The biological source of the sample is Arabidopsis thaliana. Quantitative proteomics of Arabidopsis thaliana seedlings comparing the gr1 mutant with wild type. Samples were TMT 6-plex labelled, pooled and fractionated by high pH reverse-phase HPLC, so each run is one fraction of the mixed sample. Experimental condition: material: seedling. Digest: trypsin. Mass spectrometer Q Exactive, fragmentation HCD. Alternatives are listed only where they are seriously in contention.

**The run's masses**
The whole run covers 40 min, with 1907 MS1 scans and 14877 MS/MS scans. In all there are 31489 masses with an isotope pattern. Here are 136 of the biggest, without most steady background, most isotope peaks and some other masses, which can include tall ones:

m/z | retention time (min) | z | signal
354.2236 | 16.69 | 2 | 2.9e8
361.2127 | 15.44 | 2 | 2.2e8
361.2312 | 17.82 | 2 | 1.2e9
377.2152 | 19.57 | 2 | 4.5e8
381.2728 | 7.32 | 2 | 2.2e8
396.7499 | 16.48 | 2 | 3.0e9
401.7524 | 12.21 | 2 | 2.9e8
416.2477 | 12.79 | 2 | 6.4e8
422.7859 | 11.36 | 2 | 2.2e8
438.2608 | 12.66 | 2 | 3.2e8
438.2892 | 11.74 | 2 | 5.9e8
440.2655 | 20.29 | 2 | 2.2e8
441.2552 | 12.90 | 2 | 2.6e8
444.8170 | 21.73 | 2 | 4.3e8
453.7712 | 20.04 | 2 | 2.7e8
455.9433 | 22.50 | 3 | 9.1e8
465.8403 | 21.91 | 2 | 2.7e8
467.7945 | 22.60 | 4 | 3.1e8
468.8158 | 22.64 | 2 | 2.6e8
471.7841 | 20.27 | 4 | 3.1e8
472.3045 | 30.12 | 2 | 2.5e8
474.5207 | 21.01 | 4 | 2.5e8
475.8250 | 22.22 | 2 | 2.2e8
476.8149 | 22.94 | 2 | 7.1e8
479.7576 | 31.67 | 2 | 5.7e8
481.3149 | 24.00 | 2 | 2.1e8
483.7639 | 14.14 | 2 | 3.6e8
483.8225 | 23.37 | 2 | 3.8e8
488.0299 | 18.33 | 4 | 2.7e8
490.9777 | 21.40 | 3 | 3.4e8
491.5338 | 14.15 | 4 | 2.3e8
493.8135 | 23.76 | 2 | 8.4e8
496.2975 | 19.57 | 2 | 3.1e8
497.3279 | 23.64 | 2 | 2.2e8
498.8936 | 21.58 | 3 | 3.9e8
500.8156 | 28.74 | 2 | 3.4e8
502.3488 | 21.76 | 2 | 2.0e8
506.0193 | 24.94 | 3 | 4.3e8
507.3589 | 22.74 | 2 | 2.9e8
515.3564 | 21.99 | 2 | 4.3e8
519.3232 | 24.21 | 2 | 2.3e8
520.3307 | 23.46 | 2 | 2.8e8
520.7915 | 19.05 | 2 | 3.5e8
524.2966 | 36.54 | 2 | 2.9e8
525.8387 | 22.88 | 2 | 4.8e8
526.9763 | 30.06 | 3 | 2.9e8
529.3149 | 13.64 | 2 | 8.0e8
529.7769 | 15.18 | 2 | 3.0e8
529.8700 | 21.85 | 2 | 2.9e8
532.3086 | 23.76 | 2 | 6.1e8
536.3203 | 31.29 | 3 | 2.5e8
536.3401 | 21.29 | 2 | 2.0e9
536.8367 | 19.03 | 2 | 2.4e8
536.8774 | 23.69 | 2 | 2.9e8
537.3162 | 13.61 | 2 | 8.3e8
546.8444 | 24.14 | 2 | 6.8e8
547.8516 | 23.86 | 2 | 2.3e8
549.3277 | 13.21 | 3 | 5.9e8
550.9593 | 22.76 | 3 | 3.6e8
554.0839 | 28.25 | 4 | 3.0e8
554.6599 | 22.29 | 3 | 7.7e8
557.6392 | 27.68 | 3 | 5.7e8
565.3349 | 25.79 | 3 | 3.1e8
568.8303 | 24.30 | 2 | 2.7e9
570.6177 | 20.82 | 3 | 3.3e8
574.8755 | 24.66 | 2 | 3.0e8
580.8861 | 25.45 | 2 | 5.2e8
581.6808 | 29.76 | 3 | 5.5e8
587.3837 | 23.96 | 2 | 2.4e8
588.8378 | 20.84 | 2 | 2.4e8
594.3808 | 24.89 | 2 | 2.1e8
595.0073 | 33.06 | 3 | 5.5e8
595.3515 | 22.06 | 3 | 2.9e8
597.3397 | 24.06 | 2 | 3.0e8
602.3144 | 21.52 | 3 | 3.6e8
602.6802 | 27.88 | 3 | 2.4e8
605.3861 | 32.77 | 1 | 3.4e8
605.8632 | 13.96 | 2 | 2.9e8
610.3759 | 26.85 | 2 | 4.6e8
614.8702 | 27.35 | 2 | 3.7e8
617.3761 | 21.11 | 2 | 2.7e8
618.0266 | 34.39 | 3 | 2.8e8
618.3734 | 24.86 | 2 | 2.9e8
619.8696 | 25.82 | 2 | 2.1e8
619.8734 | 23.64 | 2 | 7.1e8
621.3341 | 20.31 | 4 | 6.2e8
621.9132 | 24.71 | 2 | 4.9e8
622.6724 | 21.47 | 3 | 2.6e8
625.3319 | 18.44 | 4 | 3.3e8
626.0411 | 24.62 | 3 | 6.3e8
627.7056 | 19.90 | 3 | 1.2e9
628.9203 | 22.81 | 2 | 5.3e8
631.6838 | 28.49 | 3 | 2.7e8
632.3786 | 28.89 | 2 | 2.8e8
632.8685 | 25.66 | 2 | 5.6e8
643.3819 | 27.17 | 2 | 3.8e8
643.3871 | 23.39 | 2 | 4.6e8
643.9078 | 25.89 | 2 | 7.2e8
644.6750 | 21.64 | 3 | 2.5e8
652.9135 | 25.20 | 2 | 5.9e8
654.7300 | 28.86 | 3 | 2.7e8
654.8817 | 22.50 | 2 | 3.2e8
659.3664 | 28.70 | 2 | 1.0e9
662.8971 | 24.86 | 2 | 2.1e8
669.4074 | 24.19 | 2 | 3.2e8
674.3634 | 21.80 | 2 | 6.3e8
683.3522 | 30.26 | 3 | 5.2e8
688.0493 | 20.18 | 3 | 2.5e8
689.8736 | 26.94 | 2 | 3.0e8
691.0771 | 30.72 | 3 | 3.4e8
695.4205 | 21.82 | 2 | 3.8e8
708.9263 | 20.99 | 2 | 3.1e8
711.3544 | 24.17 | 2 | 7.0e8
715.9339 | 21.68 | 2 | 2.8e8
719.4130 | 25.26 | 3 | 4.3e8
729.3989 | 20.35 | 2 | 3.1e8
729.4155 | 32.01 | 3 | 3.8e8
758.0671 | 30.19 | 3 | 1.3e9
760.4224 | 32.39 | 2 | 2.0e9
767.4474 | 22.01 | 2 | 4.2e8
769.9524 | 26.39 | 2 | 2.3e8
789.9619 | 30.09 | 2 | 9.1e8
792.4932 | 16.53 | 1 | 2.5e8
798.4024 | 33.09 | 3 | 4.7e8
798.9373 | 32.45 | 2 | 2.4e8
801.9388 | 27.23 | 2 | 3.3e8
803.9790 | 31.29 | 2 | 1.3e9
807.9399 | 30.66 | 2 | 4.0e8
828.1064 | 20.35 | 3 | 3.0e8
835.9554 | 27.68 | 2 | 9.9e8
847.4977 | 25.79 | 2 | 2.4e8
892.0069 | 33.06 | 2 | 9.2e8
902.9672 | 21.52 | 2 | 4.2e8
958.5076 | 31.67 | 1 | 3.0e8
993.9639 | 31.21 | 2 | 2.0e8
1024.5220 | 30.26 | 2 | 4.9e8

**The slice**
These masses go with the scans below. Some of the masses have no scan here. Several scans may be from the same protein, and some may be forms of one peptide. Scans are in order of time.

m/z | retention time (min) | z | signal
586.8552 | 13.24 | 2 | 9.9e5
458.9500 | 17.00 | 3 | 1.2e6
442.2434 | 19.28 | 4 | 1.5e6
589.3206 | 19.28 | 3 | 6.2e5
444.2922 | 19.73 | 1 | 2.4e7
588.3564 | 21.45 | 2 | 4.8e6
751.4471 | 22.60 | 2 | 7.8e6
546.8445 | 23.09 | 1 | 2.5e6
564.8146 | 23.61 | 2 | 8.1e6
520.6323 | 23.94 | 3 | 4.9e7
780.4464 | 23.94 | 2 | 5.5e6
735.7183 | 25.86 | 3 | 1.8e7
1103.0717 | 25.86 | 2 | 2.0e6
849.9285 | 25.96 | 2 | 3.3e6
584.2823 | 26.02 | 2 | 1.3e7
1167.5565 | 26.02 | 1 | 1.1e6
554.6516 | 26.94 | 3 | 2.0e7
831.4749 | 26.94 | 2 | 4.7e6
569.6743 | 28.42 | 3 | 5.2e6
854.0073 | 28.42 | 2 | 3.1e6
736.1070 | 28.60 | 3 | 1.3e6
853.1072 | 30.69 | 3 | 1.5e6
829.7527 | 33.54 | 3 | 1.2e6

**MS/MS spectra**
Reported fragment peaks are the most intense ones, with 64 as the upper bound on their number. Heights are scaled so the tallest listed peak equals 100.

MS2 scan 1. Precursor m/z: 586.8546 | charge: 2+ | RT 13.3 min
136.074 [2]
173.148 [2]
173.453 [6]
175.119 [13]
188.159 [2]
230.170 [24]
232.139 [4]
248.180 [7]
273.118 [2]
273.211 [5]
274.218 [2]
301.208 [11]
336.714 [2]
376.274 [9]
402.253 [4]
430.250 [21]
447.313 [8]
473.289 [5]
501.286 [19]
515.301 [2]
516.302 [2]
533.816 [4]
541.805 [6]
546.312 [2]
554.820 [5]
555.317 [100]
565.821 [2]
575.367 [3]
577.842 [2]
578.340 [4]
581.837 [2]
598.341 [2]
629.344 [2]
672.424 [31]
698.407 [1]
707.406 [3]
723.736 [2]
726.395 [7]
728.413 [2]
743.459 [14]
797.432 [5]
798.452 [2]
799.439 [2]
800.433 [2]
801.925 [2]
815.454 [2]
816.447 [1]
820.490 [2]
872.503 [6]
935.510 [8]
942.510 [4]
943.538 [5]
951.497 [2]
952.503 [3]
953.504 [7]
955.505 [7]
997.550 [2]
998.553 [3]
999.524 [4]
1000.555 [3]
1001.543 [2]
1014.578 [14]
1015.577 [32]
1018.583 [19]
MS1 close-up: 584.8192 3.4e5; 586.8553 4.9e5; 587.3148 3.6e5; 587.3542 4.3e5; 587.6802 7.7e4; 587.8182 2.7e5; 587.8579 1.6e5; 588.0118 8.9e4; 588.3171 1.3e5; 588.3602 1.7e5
Likeliest peptide: (+229.16)-AEAPQAK(+229.16)
Match confidence: firm, 99%
Protein: Heat shock 70 kDa protein 15 (HSP70-15, F4HQD4) (or a close relative)
Peak labels:
376.27,y1
447.31,y2
575.37,y3
672.42,y4
336.71,y4 2+
743.46,y5
872.50,y6
301.21,b1
430.25,b2
501.29,b3
598.34,b4
726.40,b5
797.43,b6
273.21,a1
402.25,a2
473.29,a3
698.41,a5
577.84,prec-H2O 2+
578.34,prec-NH3 2+
230.17,cleaved tag

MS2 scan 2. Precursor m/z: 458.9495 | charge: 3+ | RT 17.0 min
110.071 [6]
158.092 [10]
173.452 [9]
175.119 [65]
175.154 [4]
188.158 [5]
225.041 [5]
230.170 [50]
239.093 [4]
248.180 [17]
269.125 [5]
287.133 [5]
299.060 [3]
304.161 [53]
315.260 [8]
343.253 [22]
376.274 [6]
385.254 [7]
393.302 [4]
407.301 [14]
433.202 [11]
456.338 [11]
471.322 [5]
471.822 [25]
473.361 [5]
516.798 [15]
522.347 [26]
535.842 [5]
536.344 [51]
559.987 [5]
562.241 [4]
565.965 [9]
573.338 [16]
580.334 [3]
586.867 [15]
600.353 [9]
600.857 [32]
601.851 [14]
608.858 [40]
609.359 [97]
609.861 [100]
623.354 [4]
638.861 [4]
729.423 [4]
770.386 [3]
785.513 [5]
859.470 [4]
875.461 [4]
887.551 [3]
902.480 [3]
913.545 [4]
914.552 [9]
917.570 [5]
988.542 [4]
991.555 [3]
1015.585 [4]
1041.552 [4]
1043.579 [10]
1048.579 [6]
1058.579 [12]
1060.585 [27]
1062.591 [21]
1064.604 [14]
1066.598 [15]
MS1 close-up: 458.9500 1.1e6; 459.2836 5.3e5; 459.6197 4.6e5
Likeliest peptide: (+229.16)-LIK(+229.16)EEER
Match confidence: firm, 98%
Protein: ABC transporter C family member 4 (ABCC4, Q7DM58) (or a close relative)
Peak labels:
175.12,y1
304.16,y2
433.20,y3
562.24,y4
516.80,y6 2+
343.25,b1
456.34,b2
407.30,b3 2+
471.82,b4 2+
536.34,b5 2+
600.86,b6 2+
158.09,y1-NH3
287.13,y2-NH3
902.48,y5-NH3
315.26,a1
230.17,cleaved tag

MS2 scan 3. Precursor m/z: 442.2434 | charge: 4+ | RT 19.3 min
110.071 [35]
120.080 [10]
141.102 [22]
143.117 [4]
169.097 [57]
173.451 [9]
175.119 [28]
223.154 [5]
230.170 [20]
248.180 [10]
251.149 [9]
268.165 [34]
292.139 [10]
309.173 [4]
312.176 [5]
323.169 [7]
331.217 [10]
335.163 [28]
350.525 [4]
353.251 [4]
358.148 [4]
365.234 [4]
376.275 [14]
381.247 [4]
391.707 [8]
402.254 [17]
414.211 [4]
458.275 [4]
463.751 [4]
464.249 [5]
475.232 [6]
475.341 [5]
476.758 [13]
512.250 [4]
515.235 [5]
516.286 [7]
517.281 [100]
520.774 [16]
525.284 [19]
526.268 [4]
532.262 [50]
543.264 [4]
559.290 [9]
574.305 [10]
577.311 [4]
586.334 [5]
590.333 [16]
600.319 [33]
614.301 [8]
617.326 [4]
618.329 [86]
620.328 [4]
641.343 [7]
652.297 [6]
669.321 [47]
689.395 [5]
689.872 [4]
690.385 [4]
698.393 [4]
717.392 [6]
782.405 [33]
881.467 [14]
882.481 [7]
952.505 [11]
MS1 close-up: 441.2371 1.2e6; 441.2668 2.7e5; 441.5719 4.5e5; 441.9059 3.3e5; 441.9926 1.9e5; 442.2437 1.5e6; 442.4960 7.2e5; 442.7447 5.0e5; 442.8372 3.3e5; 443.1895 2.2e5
Likeliest peptide: (+229.16)-TADTVPAVLHGYHR
Match confidence: firm, 99%
Protein: Putative gamma-glutamylcyclotransferase (AT9943_LOCUS12346, A0A7G2EP85)
Peak labels:
175.12,y1
312.18,y2
532.26,y4
669.32,y5
335.16,y5 2+
782.41,y6
391.71,y6 2+
881.47,y7
952.51,y8
476.76,y8 2+
525.28,y9 2+
350.53,y9 3+
331.22,b1
402.25,b2
517.28,b3
618.33,b4
717.39,b5
515.24,y4-NH3
652.30,y5-NH3
600.32,b4-H2O
590.33,a4
141.10,internal-PA-CO
169.10,internal-PA
223.15,internal-LH-CO
251.15,internal-LH
268.17,internal-VPA
358.15,internal-HGY
381.25,internal-PAVL
110.07,H immonium
230.17,cleaved tag

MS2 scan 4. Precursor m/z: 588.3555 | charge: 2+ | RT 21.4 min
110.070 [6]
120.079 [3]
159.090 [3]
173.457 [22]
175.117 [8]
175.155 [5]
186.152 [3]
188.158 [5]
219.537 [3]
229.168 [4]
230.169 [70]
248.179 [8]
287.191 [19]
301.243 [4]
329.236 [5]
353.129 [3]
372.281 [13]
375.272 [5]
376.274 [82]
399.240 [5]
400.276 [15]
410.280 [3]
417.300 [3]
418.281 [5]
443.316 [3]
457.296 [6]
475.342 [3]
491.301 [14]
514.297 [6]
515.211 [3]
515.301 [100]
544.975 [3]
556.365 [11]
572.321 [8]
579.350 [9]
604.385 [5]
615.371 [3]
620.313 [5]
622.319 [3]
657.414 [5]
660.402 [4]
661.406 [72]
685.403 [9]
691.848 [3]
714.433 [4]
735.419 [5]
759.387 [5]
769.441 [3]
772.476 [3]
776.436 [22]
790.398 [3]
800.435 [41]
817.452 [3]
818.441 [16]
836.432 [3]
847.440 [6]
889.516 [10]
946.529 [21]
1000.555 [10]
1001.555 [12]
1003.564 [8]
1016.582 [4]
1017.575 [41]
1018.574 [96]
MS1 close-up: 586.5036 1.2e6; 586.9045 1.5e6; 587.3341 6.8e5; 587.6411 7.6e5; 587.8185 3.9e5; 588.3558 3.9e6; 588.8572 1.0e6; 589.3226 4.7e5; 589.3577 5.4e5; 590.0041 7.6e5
Likeliest peptide: (+229.16)-GIDGEVK(+229.16)
Match confidence: good, 85%
Protein: Protein LURP-one-related 4 (At1g63410, Q9SH27)
Peak labels:
376.27,y1
475.34,y2
604.39,y3
661.41,y4
776.44,y5
889.52,y6
287.19,b1
400.28,b2
515.30,b3
572.32,b4
800.44,b6
372.28,a2
579.35,prec-H2O 2+
230.17,cleaved tag

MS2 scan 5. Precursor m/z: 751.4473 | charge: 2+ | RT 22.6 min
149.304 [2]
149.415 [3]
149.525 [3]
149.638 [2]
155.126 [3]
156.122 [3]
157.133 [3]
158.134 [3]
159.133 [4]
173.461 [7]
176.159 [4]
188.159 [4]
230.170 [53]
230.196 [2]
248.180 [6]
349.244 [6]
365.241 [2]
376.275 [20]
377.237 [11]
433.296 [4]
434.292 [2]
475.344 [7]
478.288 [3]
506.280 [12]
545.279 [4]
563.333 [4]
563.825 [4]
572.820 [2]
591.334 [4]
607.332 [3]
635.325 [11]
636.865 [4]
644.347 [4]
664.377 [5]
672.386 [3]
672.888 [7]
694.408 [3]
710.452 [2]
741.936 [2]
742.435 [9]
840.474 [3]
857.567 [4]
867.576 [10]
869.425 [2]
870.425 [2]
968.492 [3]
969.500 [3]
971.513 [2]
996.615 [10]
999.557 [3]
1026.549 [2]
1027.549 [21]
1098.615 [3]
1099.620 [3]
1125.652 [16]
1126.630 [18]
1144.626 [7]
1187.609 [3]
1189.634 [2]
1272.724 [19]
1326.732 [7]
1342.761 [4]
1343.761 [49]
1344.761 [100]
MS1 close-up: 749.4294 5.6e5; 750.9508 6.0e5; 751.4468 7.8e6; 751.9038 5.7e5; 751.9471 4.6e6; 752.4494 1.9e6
Likeliest peptide: not identified

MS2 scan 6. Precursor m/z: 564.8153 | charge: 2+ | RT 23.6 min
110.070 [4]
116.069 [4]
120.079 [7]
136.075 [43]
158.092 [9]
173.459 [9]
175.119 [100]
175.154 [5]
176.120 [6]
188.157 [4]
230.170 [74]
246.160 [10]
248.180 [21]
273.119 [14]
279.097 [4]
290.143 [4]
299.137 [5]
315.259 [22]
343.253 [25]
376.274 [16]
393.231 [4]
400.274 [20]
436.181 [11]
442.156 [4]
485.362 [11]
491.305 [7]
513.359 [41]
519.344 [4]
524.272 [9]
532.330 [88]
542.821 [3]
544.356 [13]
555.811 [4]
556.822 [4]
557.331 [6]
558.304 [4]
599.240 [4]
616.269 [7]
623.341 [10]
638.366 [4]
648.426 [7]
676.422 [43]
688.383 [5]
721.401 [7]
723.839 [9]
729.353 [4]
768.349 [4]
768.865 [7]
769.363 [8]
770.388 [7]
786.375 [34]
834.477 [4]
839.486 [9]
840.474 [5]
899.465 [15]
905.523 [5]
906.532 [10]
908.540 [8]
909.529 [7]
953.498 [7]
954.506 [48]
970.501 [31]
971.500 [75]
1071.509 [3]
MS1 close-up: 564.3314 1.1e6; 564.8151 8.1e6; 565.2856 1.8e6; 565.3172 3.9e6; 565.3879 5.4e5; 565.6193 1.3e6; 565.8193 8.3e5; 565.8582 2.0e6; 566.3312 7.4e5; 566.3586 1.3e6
Likeliest peptide: (+229.16)-IGIYYDR
Match confidence: good, 90%
Also possible: (+229.16)-IGLYYDR - speculative, 10%
The sequence fits with Ile and with Leu.
Protein: Late embryogenesis abundant (LEA) hydroxyproline-rich glycoprotein family (F22O6_150, Q9SVC8) (or a close relative)
Peak labels under the best match:
175.12,y1
290.14,y2
616.27,y4
729.35,y5
786.38,y6
343.25,b1
400.27,b2
513.36,b3
676.42,b4
839.49,b5
954.51,b6
158.09,y1-NH3
273.12,y2-NH3
436.18,y3-NH3
599.24,y4-NH3
315.26,a1
485.36,a3
648.43,a4
555.81,prec-H2O 2+
279.10,internal-YD
442.16,internal-YYD
136.08,Y immonium
230.17,cleaved tag
176.12,y1 isotope

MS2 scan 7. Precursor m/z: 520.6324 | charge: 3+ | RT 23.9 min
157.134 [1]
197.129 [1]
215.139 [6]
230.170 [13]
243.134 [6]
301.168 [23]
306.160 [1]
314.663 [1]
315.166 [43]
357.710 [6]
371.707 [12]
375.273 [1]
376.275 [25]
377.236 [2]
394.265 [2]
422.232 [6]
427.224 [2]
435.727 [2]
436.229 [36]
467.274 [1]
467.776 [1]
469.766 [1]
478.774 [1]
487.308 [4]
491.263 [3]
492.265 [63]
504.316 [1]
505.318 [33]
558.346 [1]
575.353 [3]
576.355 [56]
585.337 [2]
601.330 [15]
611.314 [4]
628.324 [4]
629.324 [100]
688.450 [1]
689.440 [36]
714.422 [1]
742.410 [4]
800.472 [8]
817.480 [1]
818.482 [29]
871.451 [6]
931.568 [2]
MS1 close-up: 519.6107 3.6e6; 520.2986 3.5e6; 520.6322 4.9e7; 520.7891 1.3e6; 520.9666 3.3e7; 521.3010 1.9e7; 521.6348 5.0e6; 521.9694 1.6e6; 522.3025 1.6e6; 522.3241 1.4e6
Likeliest peptide: (+229.16)-FDHIELAEK(+229.16)
Match confidence: firm, 99%
Protein: Heat shock 70 kDa protein 15 (HSP70-15, F4HQD4) (or a close relative)
Peak labels:
376.28,y1
505.32,y2
576.36,y3
689.44,y4
818.48,y5
931.57,y6
377.24,b1
492.27,b2
629.32,b3
315.17,b3 2+
742.41,b4
371.71,b4 2+
871.45,b5
436.23,b5 2+
487.31,y2-H2O
558.35,y3-H2O
800.47,y5-H2O
611.31,b3-H2O
306.16,b3-H2O 2+
427.22,b5-H2O 2+
601.33,a3
215.14,internal-IE-CO
243.13,internal-IE
230.17,cleaved tag

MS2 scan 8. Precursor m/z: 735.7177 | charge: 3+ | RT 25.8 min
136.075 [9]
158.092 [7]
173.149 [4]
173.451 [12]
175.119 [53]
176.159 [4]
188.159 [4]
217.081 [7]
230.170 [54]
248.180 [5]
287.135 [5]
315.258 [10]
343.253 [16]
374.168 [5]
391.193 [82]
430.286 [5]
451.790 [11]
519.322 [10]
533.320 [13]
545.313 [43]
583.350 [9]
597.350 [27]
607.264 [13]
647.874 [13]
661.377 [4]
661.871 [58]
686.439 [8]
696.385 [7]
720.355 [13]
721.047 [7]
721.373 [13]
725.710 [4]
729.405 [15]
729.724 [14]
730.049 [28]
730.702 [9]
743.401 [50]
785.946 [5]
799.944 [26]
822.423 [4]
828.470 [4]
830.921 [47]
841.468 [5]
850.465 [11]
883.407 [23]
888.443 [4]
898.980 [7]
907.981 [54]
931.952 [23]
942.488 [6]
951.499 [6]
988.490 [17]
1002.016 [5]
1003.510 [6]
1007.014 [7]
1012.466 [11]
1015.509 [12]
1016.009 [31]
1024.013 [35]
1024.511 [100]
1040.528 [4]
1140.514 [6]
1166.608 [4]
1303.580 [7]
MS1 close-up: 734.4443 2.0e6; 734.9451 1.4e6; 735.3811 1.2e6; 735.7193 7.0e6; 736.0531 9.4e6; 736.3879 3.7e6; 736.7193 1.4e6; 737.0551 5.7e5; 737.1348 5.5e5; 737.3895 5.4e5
Likeliest peptide: (+229.16)-LSDK(+229.16)YQEYITDSER
Match confidence: firm, 99%
Protein: Heat shock 70 kDa protein 15 (HSP70-15, F4HQD4) (or a close relative)
Peak labels:
175.12,y1
391.19,y3
607.26,y5
720.36,y6
883.41,y7
1012.47,y8
1140.51,y9
1303.58,y10
830.92,y11 2+
888.44,y12 2+
931.95,y13 2+
343.25,b1
430.29,b2
545.31,b3
451.79,b4 2+
533.32,b5 2+
597.35,b6 2+
661.87,b7 2+
743.40,b8 2+
799.94,b9 2+
850.47,b10 2+
907.98,b11 2+
951.50,b12 2+
1016.01,b13 2+
158.09,y1-NH3
287.14,y2-NH3
374.17,y3-NH3
841.47,b10-H2O 2+
898.98,b11-H2O 2+
942.49,b12-H2O 2+
1007.01,b13-H2O 2+
315.26,a1
730.05,prec-NH3 3+
217.08,internal-TD
136.08,Y immonium
230.17,cleaved tag

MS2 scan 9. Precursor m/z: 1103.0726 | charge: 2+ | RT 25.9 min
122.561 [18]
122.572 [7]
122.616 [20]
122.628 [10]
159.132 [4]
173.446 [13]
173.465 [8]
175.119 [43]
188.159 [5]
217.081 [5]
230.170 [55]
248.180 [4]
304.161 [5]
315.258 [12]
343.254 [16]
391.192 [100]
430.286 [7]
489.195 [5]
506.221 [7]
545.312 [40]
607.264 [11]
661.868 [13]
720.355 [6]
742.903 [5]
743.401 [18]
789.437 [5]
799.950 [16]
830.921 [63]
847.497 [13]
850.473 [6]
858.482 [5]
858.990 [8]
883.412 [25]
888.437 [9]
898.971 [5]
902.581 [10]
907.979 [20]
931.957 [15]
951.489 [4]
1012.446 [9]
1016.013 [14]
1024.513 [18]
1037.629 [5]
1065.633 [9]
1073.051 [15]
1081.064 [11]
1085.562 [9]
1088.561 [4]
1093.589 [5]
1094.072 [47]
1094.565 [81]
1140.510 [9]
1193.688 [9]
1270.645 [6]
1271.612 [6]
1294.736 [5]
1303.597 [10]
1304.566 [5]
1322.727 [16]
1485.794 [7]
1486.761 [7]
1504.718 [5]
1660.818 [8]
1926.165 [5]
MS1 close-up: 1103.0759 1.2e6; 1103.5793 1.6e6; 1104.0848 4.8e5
The same neutral mass as scan 8, at another charge and at about the same time. The peaks in common include that scan's y6, y7, y8, y9, y10, y11 2+, y12 2+ and y13 2+.
Likeliest peptide: (+229.16)-LSDK(+229.16)YQEYITDSER
Match confidence: firm, 99%
Protein: Heat shock 70 kDa protein 15 (HSP70-15, F4HQD4) (or a close relative)
Peak labels:
175.12,y1
304.16,y2
391.19,y3
506.22,y4
607.26,y5
720.36,y6
883.41,y7
1012.45,y8
1140.51,y9
1303.60,y10
1660.82,y11
830.92,y11 2+
888.44,y12 2+
931.96,y13 2+
343.25,b1
430.29,b2
545.31,b3
902.58,b4
1065.63,b5
1193.69,b6
1322.73,b7
661.87,b7 2+
1485.79,b8
743.40,b8 2+
799.95,b9 2+
850.47,b10 2+
907.98,b11 2+
951.49,b12 2+
1016.01,b13 2+
489.20,y4-NH3
898.97,b11-H2O 2+
315.26,a1
1294.74,a7
1094.07,prec-H2O 2+
1094.57,prec-NH3 2+
217.08,internal-TD
230.17,cleaved tag

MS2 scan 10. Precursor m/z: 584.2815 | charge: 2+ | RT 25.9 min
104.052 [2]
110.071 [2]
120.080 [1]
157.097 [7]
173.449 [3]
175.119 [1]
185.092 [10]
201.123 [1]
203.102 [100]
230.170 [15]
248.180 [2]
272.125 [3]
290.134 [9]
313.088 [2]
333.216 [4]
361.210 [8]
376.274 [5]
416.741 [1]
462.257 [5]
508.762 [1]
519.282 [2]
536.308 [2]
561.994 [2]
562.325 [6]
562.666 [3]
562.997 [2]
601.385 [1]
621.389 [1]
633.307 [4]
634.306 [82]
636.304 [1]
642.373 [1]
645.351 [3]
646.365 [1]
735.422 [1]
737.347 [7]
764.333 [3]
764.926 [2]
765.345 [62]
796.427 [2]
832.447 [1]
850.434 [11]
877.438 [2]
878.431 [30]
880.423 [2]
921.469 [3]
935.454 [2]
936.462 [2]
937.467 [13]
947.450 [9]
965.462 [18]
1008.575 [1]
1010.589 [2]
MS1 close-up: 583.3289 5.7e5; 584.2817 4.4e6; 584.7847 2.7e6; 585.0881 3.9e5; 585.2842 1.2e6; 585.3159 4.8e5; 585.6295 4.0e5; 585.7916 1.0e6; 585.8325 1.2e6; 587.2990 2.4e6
Likeliest peptide: (+229.16)-MTGDMLSPS
Match confidence: firm, 99%
Protein: Nitrogen regulatory protein P-II homolog (GLB1, Q9ZST4)
Peak labels:
203.10,y2
290.13,y3
361.21,b1
462.26,b2
519.28,b3
634.31,b4
765.35,b5
878.43,b6
965.46,b7
185.09,y2-H2O
272.13,y3-H2O
947.45,b7-H2O
333.22,a1
737.35,a5
850.43,a6
937.47,a7
201.12,internal-LS
104.05,M immonium
230.17,cleaved tag

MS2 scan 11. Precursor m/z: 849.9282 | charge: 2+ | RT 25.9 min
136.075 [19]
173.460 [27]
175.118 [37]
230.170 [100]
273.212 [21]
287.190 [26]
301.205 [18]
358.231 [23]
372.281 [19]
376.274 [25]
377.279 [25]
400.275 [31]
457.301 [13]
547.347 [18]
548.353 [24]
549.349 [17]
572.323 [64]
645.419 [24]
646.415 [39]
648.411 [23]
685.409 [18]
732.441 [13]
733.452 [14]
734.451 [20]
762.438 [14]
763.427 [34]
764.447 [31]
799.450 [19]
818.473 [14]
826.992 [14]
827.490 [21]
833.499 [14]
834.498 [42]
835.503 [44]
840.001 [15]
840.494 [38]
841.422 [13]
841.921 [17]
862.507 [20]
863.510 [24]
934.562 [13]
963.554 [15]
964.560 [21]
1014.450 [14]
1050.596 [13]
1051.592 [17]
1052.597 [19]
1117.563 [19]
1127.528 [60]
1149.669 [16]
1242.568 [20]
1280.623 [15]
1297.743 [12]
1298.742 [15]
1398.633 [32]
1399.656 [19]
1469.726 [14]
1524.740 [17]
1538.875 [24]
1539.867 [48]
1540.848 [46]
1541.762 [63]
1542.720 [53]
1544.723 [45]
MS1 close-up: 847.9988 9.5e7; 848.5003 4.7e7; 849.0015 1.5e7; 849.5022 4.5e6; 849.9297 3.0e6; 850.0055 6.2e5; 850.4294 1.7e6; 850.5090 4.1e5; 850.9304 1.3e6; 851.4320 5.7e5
Likeliest peptide: (+229.16)-AGVDINC(+57.02)GTYMLR
Match confidence: firm, 99%
Protein: Probable beta-D-xylosidase 6 (BXL6, Q9LXA8)
Peak labels:
175.12,y1
1014.45,y8
1127.53,y9
1242.57,y10
1398.63,y12
301.21,b1
358.23,b2
457.30,b3
572.32,b4
685.41,b5
799.45,b6
1117.56,b9
1280.62,b10
1524.74,b12
273.21,a1
841.42,prec-NH3 2+
136.08,Y immonium
230.17,cleaved tag
841.92,prec-NH3 2+ isotope

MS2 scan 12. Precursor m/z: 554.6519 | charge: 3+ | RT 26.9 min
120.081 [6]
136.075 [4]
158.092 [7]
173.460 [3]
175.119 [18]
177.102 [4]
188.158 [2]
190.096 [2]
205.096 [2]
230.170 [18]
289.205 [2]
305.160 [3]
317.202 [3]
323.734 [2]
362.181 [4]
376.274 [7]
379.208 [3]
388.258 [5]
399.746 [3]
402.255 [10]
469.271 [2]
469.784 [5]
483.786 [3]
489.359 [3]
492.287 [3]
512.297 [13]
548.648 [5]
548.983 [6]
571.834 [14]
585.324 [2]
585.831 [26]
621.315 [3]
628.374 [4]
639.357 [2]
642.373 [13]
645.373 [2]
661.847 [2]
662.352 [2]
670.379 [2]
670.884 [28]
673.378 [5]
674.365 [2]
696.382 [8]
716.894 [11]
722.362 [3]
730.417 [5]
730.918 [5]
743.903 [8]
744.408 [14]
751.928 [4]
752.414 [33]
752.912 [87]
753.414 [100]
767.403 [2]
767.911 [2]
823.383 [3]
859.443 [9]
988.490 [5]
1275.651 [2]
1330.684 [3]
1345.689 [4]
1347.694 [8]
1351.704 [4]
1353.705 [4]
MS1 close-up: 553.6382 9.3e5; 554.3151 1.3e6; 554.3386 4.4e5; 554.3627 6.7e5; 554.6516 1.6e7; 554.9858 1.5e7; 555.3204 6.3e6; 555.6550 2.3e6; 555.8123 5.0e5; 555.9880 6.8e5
Likeliest peptide: (+229.16)-SK(+229.16)EYGFLGFR
Match confidence: firm, 99%
Protein: 3-oxo-Delta(4,5)-steroid 5-beta-reductase (VEP1, Q9STX2)
Peak labels:
175.12,y1
379.21,y3
492.29,y4
639.36,y5
696.38,y6
859.44,y7
988.49,y8
673.38,y9 2+
317.20,b1
402.26,b3 2+
483.79,b4 2+
512.30,b5 2+
585.83,b6 2+
642.37,b7 2+
670.88,b8 2+
158.09,y1-NH3
305.16,y2-NH3
362.18,y3-NH3
289.21,a1
548.65,prec-H2O 3+
120.08,F immonium
136.08,Y immonium
230.17,cleaved tag
548.98,prec-H2O 3+ isotope

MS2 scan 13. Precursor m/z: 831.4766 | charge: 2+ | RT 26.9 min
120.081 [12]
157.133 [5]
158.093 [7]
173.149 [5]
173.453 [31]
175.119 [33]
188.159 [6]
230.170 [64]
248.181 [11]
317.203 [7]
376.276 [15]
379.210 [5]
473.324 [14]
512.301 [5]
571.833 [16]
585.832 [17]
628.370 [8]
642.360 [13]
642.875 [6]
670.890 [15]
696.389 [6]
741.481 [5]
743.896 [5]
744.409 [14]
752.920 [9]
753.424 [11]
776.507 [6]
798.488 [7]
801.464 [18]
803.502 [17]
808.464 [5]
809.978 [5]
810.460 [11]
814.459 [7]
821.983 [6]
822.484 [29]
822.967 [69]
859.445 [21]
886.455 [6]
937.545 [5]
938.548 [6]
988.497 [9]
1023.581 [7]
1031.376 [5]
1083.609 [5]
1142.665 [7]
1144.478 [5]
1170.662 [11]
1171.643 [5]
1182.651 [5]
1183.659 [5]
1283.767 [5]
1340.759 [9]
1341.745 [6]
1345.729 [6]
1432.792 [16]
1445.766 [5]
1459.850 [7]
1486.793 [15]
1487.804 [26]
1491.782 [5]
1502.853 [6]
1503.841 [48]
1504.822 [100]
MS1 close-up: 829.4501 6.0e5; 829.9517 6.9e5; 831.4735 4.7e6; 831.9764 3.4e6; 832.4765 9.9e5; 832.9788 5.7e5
Same neutral mass as scan 12, in a different charge state and at about the same time. Recurring here: scan 12's b5 2+, b6 2+, b8 2+, y1, y3, y6, y7 and y8.
Likeliest peptide: (+229.16)-SK(+229.16)EYGFLGFR
Match confidence: firm, 99%
Protein: 3-oxo-Delta(4,5)-steroid 5-beta-reductase (VEP1, Q9STX2)
Peak labels:
175.12,y1
379.21,y3
696.39,y6
859.45,y7
988.50,y8
1345.73,y9
317.20,b1
803.50,b3
1023.58,b5
512.30,b5 2+
1170.66,b6
585.83,b6 2+
1340.76,b8
670.89,b8 2+
1487.80,b9
744.41,b9 2+
158.09,y1-NH3
1142.67,a6
822.48,prec-H2O 2+
822.97,prec-NH3 2+
120.08,F immonium
230.17,cleaved tag

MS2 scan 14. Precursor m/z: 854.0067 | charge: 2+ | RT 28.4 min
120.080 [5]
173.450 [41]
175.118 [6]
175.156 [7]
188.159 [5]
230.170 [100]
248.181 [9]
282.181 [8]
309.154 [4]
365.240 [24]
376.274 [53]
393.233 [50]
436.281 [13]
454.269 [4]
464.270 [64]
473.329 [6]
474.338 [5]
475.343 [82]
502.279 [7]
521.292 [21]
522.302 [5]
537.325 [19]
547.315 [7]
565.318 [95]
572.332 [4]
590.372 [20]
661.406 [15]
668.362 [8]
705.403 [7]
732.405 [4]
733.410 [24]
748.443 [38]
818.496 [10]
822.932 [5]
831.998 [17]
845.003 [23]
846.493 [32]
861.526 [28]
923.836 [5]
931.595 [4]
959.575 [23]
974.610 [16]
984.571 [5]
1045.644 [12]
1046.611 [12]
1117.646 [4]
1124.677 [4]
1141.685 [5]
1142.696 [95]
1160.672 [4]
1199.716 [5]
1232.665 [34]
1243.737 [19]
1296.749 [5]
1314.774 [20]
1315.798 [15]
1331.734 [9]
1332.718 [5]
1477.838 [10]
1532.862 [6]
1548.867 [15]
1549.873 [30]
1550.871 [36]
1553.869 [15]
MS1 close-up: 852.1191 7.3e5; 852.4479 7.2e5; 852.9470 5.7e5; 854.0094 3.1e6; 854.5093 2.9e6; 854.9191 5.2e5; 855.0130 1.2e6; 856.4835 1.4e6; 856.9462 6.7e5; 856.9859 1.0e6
Likeliest peptide: (+229.16)-YATPALLSADVK(+229.16)
Match confidence: firm, 99%
Protein: Heat shock 70 kDa protein 15 (HSP70-15, F4HQD4) (or a close relative)
Peak labels:
376.27,y1
475.34,y2
590.37,y3
661.41,y4
748.44,y5
861.53,y6
974.61,y7
1045.64,y8
1142.70,y9
1243.74,y10
1314.77,y11
393.23,b1
464.27,b2
565.32,b3
733.41,b5
846.49,b6
959.58,b7
1046.61,b8
1117.65,b9
1232.67,b10
1331.73,b11
1124.68,y9-H2O
547.32,b3-H2O
365.24,a1
436.28,a2
537.33,a3
818.50,a6
845.00,prec-H2O 2+
282.18,internal-PAL
230.17,cleaved tag

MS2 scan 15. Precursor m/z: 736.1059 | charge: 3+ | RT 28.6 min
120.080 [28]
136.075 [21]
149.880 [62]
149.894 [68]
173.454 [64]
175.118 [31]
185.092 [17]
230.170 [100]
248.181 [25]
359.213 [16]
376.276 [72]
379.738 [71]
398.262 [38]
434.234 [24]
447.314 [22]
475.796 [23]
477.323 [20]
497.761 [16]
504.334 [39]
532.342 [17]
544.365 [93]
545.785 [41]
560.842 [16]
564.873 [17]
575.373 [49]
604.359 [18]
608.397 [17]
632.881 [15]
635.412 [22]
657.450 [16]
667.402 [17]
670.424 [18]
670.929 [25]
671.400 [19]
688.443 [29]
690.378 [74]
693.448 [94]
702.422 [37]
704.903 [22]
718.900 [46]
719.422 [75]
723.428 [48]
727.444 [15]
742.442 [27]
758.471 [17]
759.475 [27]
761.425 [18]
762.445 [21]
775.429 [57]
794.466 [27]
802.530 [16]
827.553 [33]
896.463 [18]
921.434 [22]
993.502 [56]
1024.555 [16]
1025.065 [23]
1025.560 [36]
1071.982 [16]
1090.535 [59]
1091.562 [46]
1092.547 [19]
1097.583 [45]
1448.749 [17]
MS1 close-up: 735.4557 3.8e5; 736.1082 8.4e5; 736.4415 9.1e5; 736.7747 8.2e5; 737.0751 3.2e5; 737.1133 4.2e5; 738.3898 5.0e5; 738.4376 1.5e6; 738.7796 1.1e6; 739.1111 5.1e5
Likeliest peptide: no confident match

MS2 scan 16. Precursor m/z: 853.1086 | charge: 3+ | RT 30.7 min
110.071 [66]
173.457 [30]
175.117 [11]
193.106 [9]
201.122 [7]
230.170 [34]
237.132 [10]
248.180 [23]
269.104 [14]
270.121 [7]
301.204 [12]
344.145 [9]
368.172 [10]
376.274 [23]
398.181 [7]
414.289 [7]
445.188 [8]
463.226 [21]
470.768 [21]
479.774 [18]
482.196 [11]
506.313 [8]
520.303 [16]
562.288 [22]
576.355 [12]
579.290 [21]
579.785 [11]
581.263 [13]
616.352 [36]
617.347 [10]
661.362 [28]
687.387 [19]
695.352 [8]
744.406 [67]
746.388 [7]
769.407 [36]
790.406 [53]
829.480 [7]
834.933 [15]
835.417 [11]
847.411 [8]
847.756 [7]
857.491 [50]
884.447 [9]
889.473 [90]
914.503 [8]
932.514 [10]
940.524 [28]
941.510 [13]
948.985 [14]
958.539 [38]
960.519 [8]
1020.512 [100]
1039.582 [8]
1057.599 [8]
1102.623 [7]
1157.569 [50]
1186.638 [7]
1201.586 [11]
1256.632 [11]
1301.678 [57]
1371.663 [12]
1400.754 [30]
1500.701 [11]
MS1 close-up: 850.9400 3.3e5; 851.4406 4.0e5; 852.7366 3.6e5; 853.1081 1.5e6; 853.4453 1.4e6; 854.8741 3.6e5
Likeliest peptide: (+229.16)-ALSDAGLTVEDVHMVEVVGSGSR
Match confidence: firm, 99%
Protein: Heat shock 70 kDa protein 15 (HSP70-15, F4HQD4)
Peak labels:
175.12,y1
463.23,y5
562.29,y6
661.36,y7
790.41,y8
889.47,y9
1020.51,y10
1157.57,y11
579.29,y11 2+
1256.63,y12
1371.66,y13
1500.70,y14
301.20,b1
414.29,b2
616.35,b4
687.39,b5
744.41,b6
857.49,b7
958.54,b8
1057.60,b9
1186.64,b10
1301.68,b11
1400.75,b12
769.41,b13 2+
834.93,b14 2+
884.45,b15 2+
948.99,b16 2+
940.52,b8-H2O
1039.58,b9-H2O
201.12,internal-LS
237.13,internal-VH
269.10,internal-HM
344.15,internal-VED
368.17,internal-VHM
110.07,H immonium
230.17,cleaved tag

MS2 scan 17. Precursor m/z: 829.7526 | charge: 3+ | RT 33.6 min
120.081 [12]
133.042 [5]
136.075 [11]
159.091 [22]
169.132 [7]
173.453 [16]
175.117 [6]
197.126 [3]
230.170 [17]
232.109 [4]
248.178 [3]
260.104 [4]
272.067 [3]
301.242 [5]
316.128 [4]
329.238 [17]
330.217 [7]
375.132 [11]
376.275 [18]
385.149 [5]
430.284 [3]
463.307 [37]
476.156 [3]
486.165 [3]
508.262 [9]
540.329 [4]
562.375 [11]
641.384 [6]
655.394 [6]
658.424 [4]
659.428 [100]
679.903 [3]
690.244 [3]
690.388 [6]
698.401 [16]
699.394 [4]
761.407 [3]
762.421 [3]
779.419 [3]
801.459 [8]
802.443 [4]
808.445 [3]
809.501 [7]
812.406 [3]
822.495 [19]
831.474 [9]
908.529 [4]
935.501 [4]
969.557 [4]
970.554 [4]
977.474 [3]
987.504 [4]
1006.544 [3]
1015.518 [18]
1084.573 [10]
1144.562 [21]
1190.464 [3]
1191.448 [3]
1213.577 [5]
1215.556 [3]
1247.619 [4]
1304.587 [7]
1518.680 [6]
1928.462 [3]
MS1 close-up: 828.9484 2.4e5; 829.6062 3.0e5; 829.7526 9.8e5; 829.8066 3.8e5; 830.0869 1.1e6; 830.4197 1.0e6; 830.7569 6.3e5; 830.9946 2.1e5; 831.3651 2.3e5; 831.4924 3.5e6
Likeliest peptide: (+229.16)-VPNTGMWEC(+57.02)VDFYPVSK(+229.16)
Match confidence: firm, 99%
Protein: Acid beta-fructofuranosidase 3, vacuolar (BFRUCT3, Q43348) (or a close relative)
Peak labels:
376.28,y1
463.31,y2
562.38,y3
659.43,y4
330.22,y4 2+
822.50,y5
969.56,y6
1084.57,y7
329.24,b1
540.33,b3
641.38,b4
698.40,b5
1015.52,b7
1144.56,b8
1304.59,b9
1518.68,b11
812.41,b6-NH3
301.24,a1
169.13,internal-PV-CO
197.13,internal-PV
232.11,internal-C(+57.02)V-CO
260.10,internal-C(+57.02)V
316.13,internal-WE
375.13,internal-C(+57.02)VD
476.16,internal-WEC(+57.02)
120.08,F immonium
133.04,C(cam) immonium
136.08,Y immonium
159.09,W immonium
230.17,cleaved tag
970.55,y6 isotope

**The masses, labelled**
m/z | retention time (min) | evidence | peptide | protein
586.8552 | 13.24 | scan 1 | (+229.16)-AEAPQAK(+229.16) | HSP70-15 (or a close relative)
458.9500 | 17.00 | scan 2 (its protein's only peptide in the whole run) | (+229.16)-LIK(+229.16)EEER | ABCC4 (or a close relative) (rests on one peptide)
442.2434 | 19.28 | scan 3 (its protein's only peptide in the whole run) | (+229.16)-TADTVPAVLHGYHR | Putative gamma-glutamylcyclotransferase (A0A7G2EP85) (rests on one peptide)
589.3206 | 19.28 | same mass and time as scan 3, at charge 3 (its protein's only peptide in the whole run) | (+229.16)-TADTVPAVLHGYHR | Putative gamma-glutamylcyclotransferase (A0A7G2EP85) (rests on one peptide)
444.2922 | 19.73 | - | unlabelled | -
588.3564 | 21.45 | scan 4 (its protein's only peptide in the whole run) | (+229.16)-GIDGEVK(+229.16) | At1g63410 (rests on one peptide)
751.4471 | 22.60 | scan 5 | unlabelled | -
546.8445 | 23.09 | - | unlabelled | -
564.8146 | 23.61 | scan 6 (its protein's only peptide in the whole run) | (+229.16)-IGIYYDR | Late embryogenesis abundant (LEA) hydroxyproline-rich glycoprotein family (Q9SVC8) (or a close relative) (rests on one peptide)
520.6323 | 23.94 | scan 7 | (+229.16)-FDHIELAEK(+229.16) | HSP70-15 (or a close relative)
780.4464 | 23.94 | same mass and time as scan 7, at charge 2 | (+229.16)-FDHIELAEK(+229.16) | HSP70-15 (or a close relative)
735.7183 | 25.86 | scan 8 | (+229.16)-LSDK(+229.16)YQEYITDSER | HSP70-15 (or a close relative)
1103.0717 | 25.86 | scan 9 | (+229.16)-LSDK(+229.16)YQEYITDSER | HSP70-15 (or a close relative)
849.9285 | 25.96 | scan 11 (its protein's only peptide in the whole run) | (+229.16)-AGVDINC(+57.02)GTYMLR | BXL6 (rests on one peptide)
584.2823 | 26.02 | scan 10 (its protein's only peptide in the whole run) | (+229.16)-MTGDMLSPS | GLB1 (rests on one peptide)
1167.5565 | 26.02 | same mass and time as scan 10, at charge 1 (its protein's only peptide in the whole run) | (+229.16)-MTGDMLSPS | GLB1 (rests on one peptide)
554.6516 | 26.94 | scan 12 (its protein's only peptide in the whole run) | (+229.16)-SK(+229.16)EYGFLGFR | VEP1 (rests on one peptide)
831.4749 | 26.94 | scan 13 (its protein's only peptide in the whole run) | (+229.16)-SK(+229.16)EYGFLGFR | VEP1 (rests on one peptide)
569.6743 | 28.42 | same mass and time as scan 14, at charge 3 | (+229.16)-YATPALLSADVK(+229.16) | HSP70-15 (or a close relative)
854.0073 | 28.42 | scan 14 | (+229.16)-YATPALLSADVK(+229.16) | HSP70-15 (or a close relative)
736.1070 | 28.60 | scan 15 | unlabelled | -
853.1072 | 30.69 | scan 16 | (+229.16)-ALSDAGLTVEDVHMVEVVGSGSR | HSP70-15
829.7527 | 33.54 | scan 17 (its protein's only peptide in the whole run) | (+229.16)-VPNTGMWEC(+57.02)VDFYPVSK(+229.16) | BFRUCT3 (or a close relative) (rests on one peptide)

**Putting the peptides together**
- Scans 1, 7, 8, 9, 14 and 16: 5 peptides of Heat shock 70 kDa protein 15 (HSP70-15, F4HQD4). These scans cover residues 321-343, 637-650, 725-733, 760-771 and 794-800 of its 831 residues. 4 of the peptides could also come from a close relative.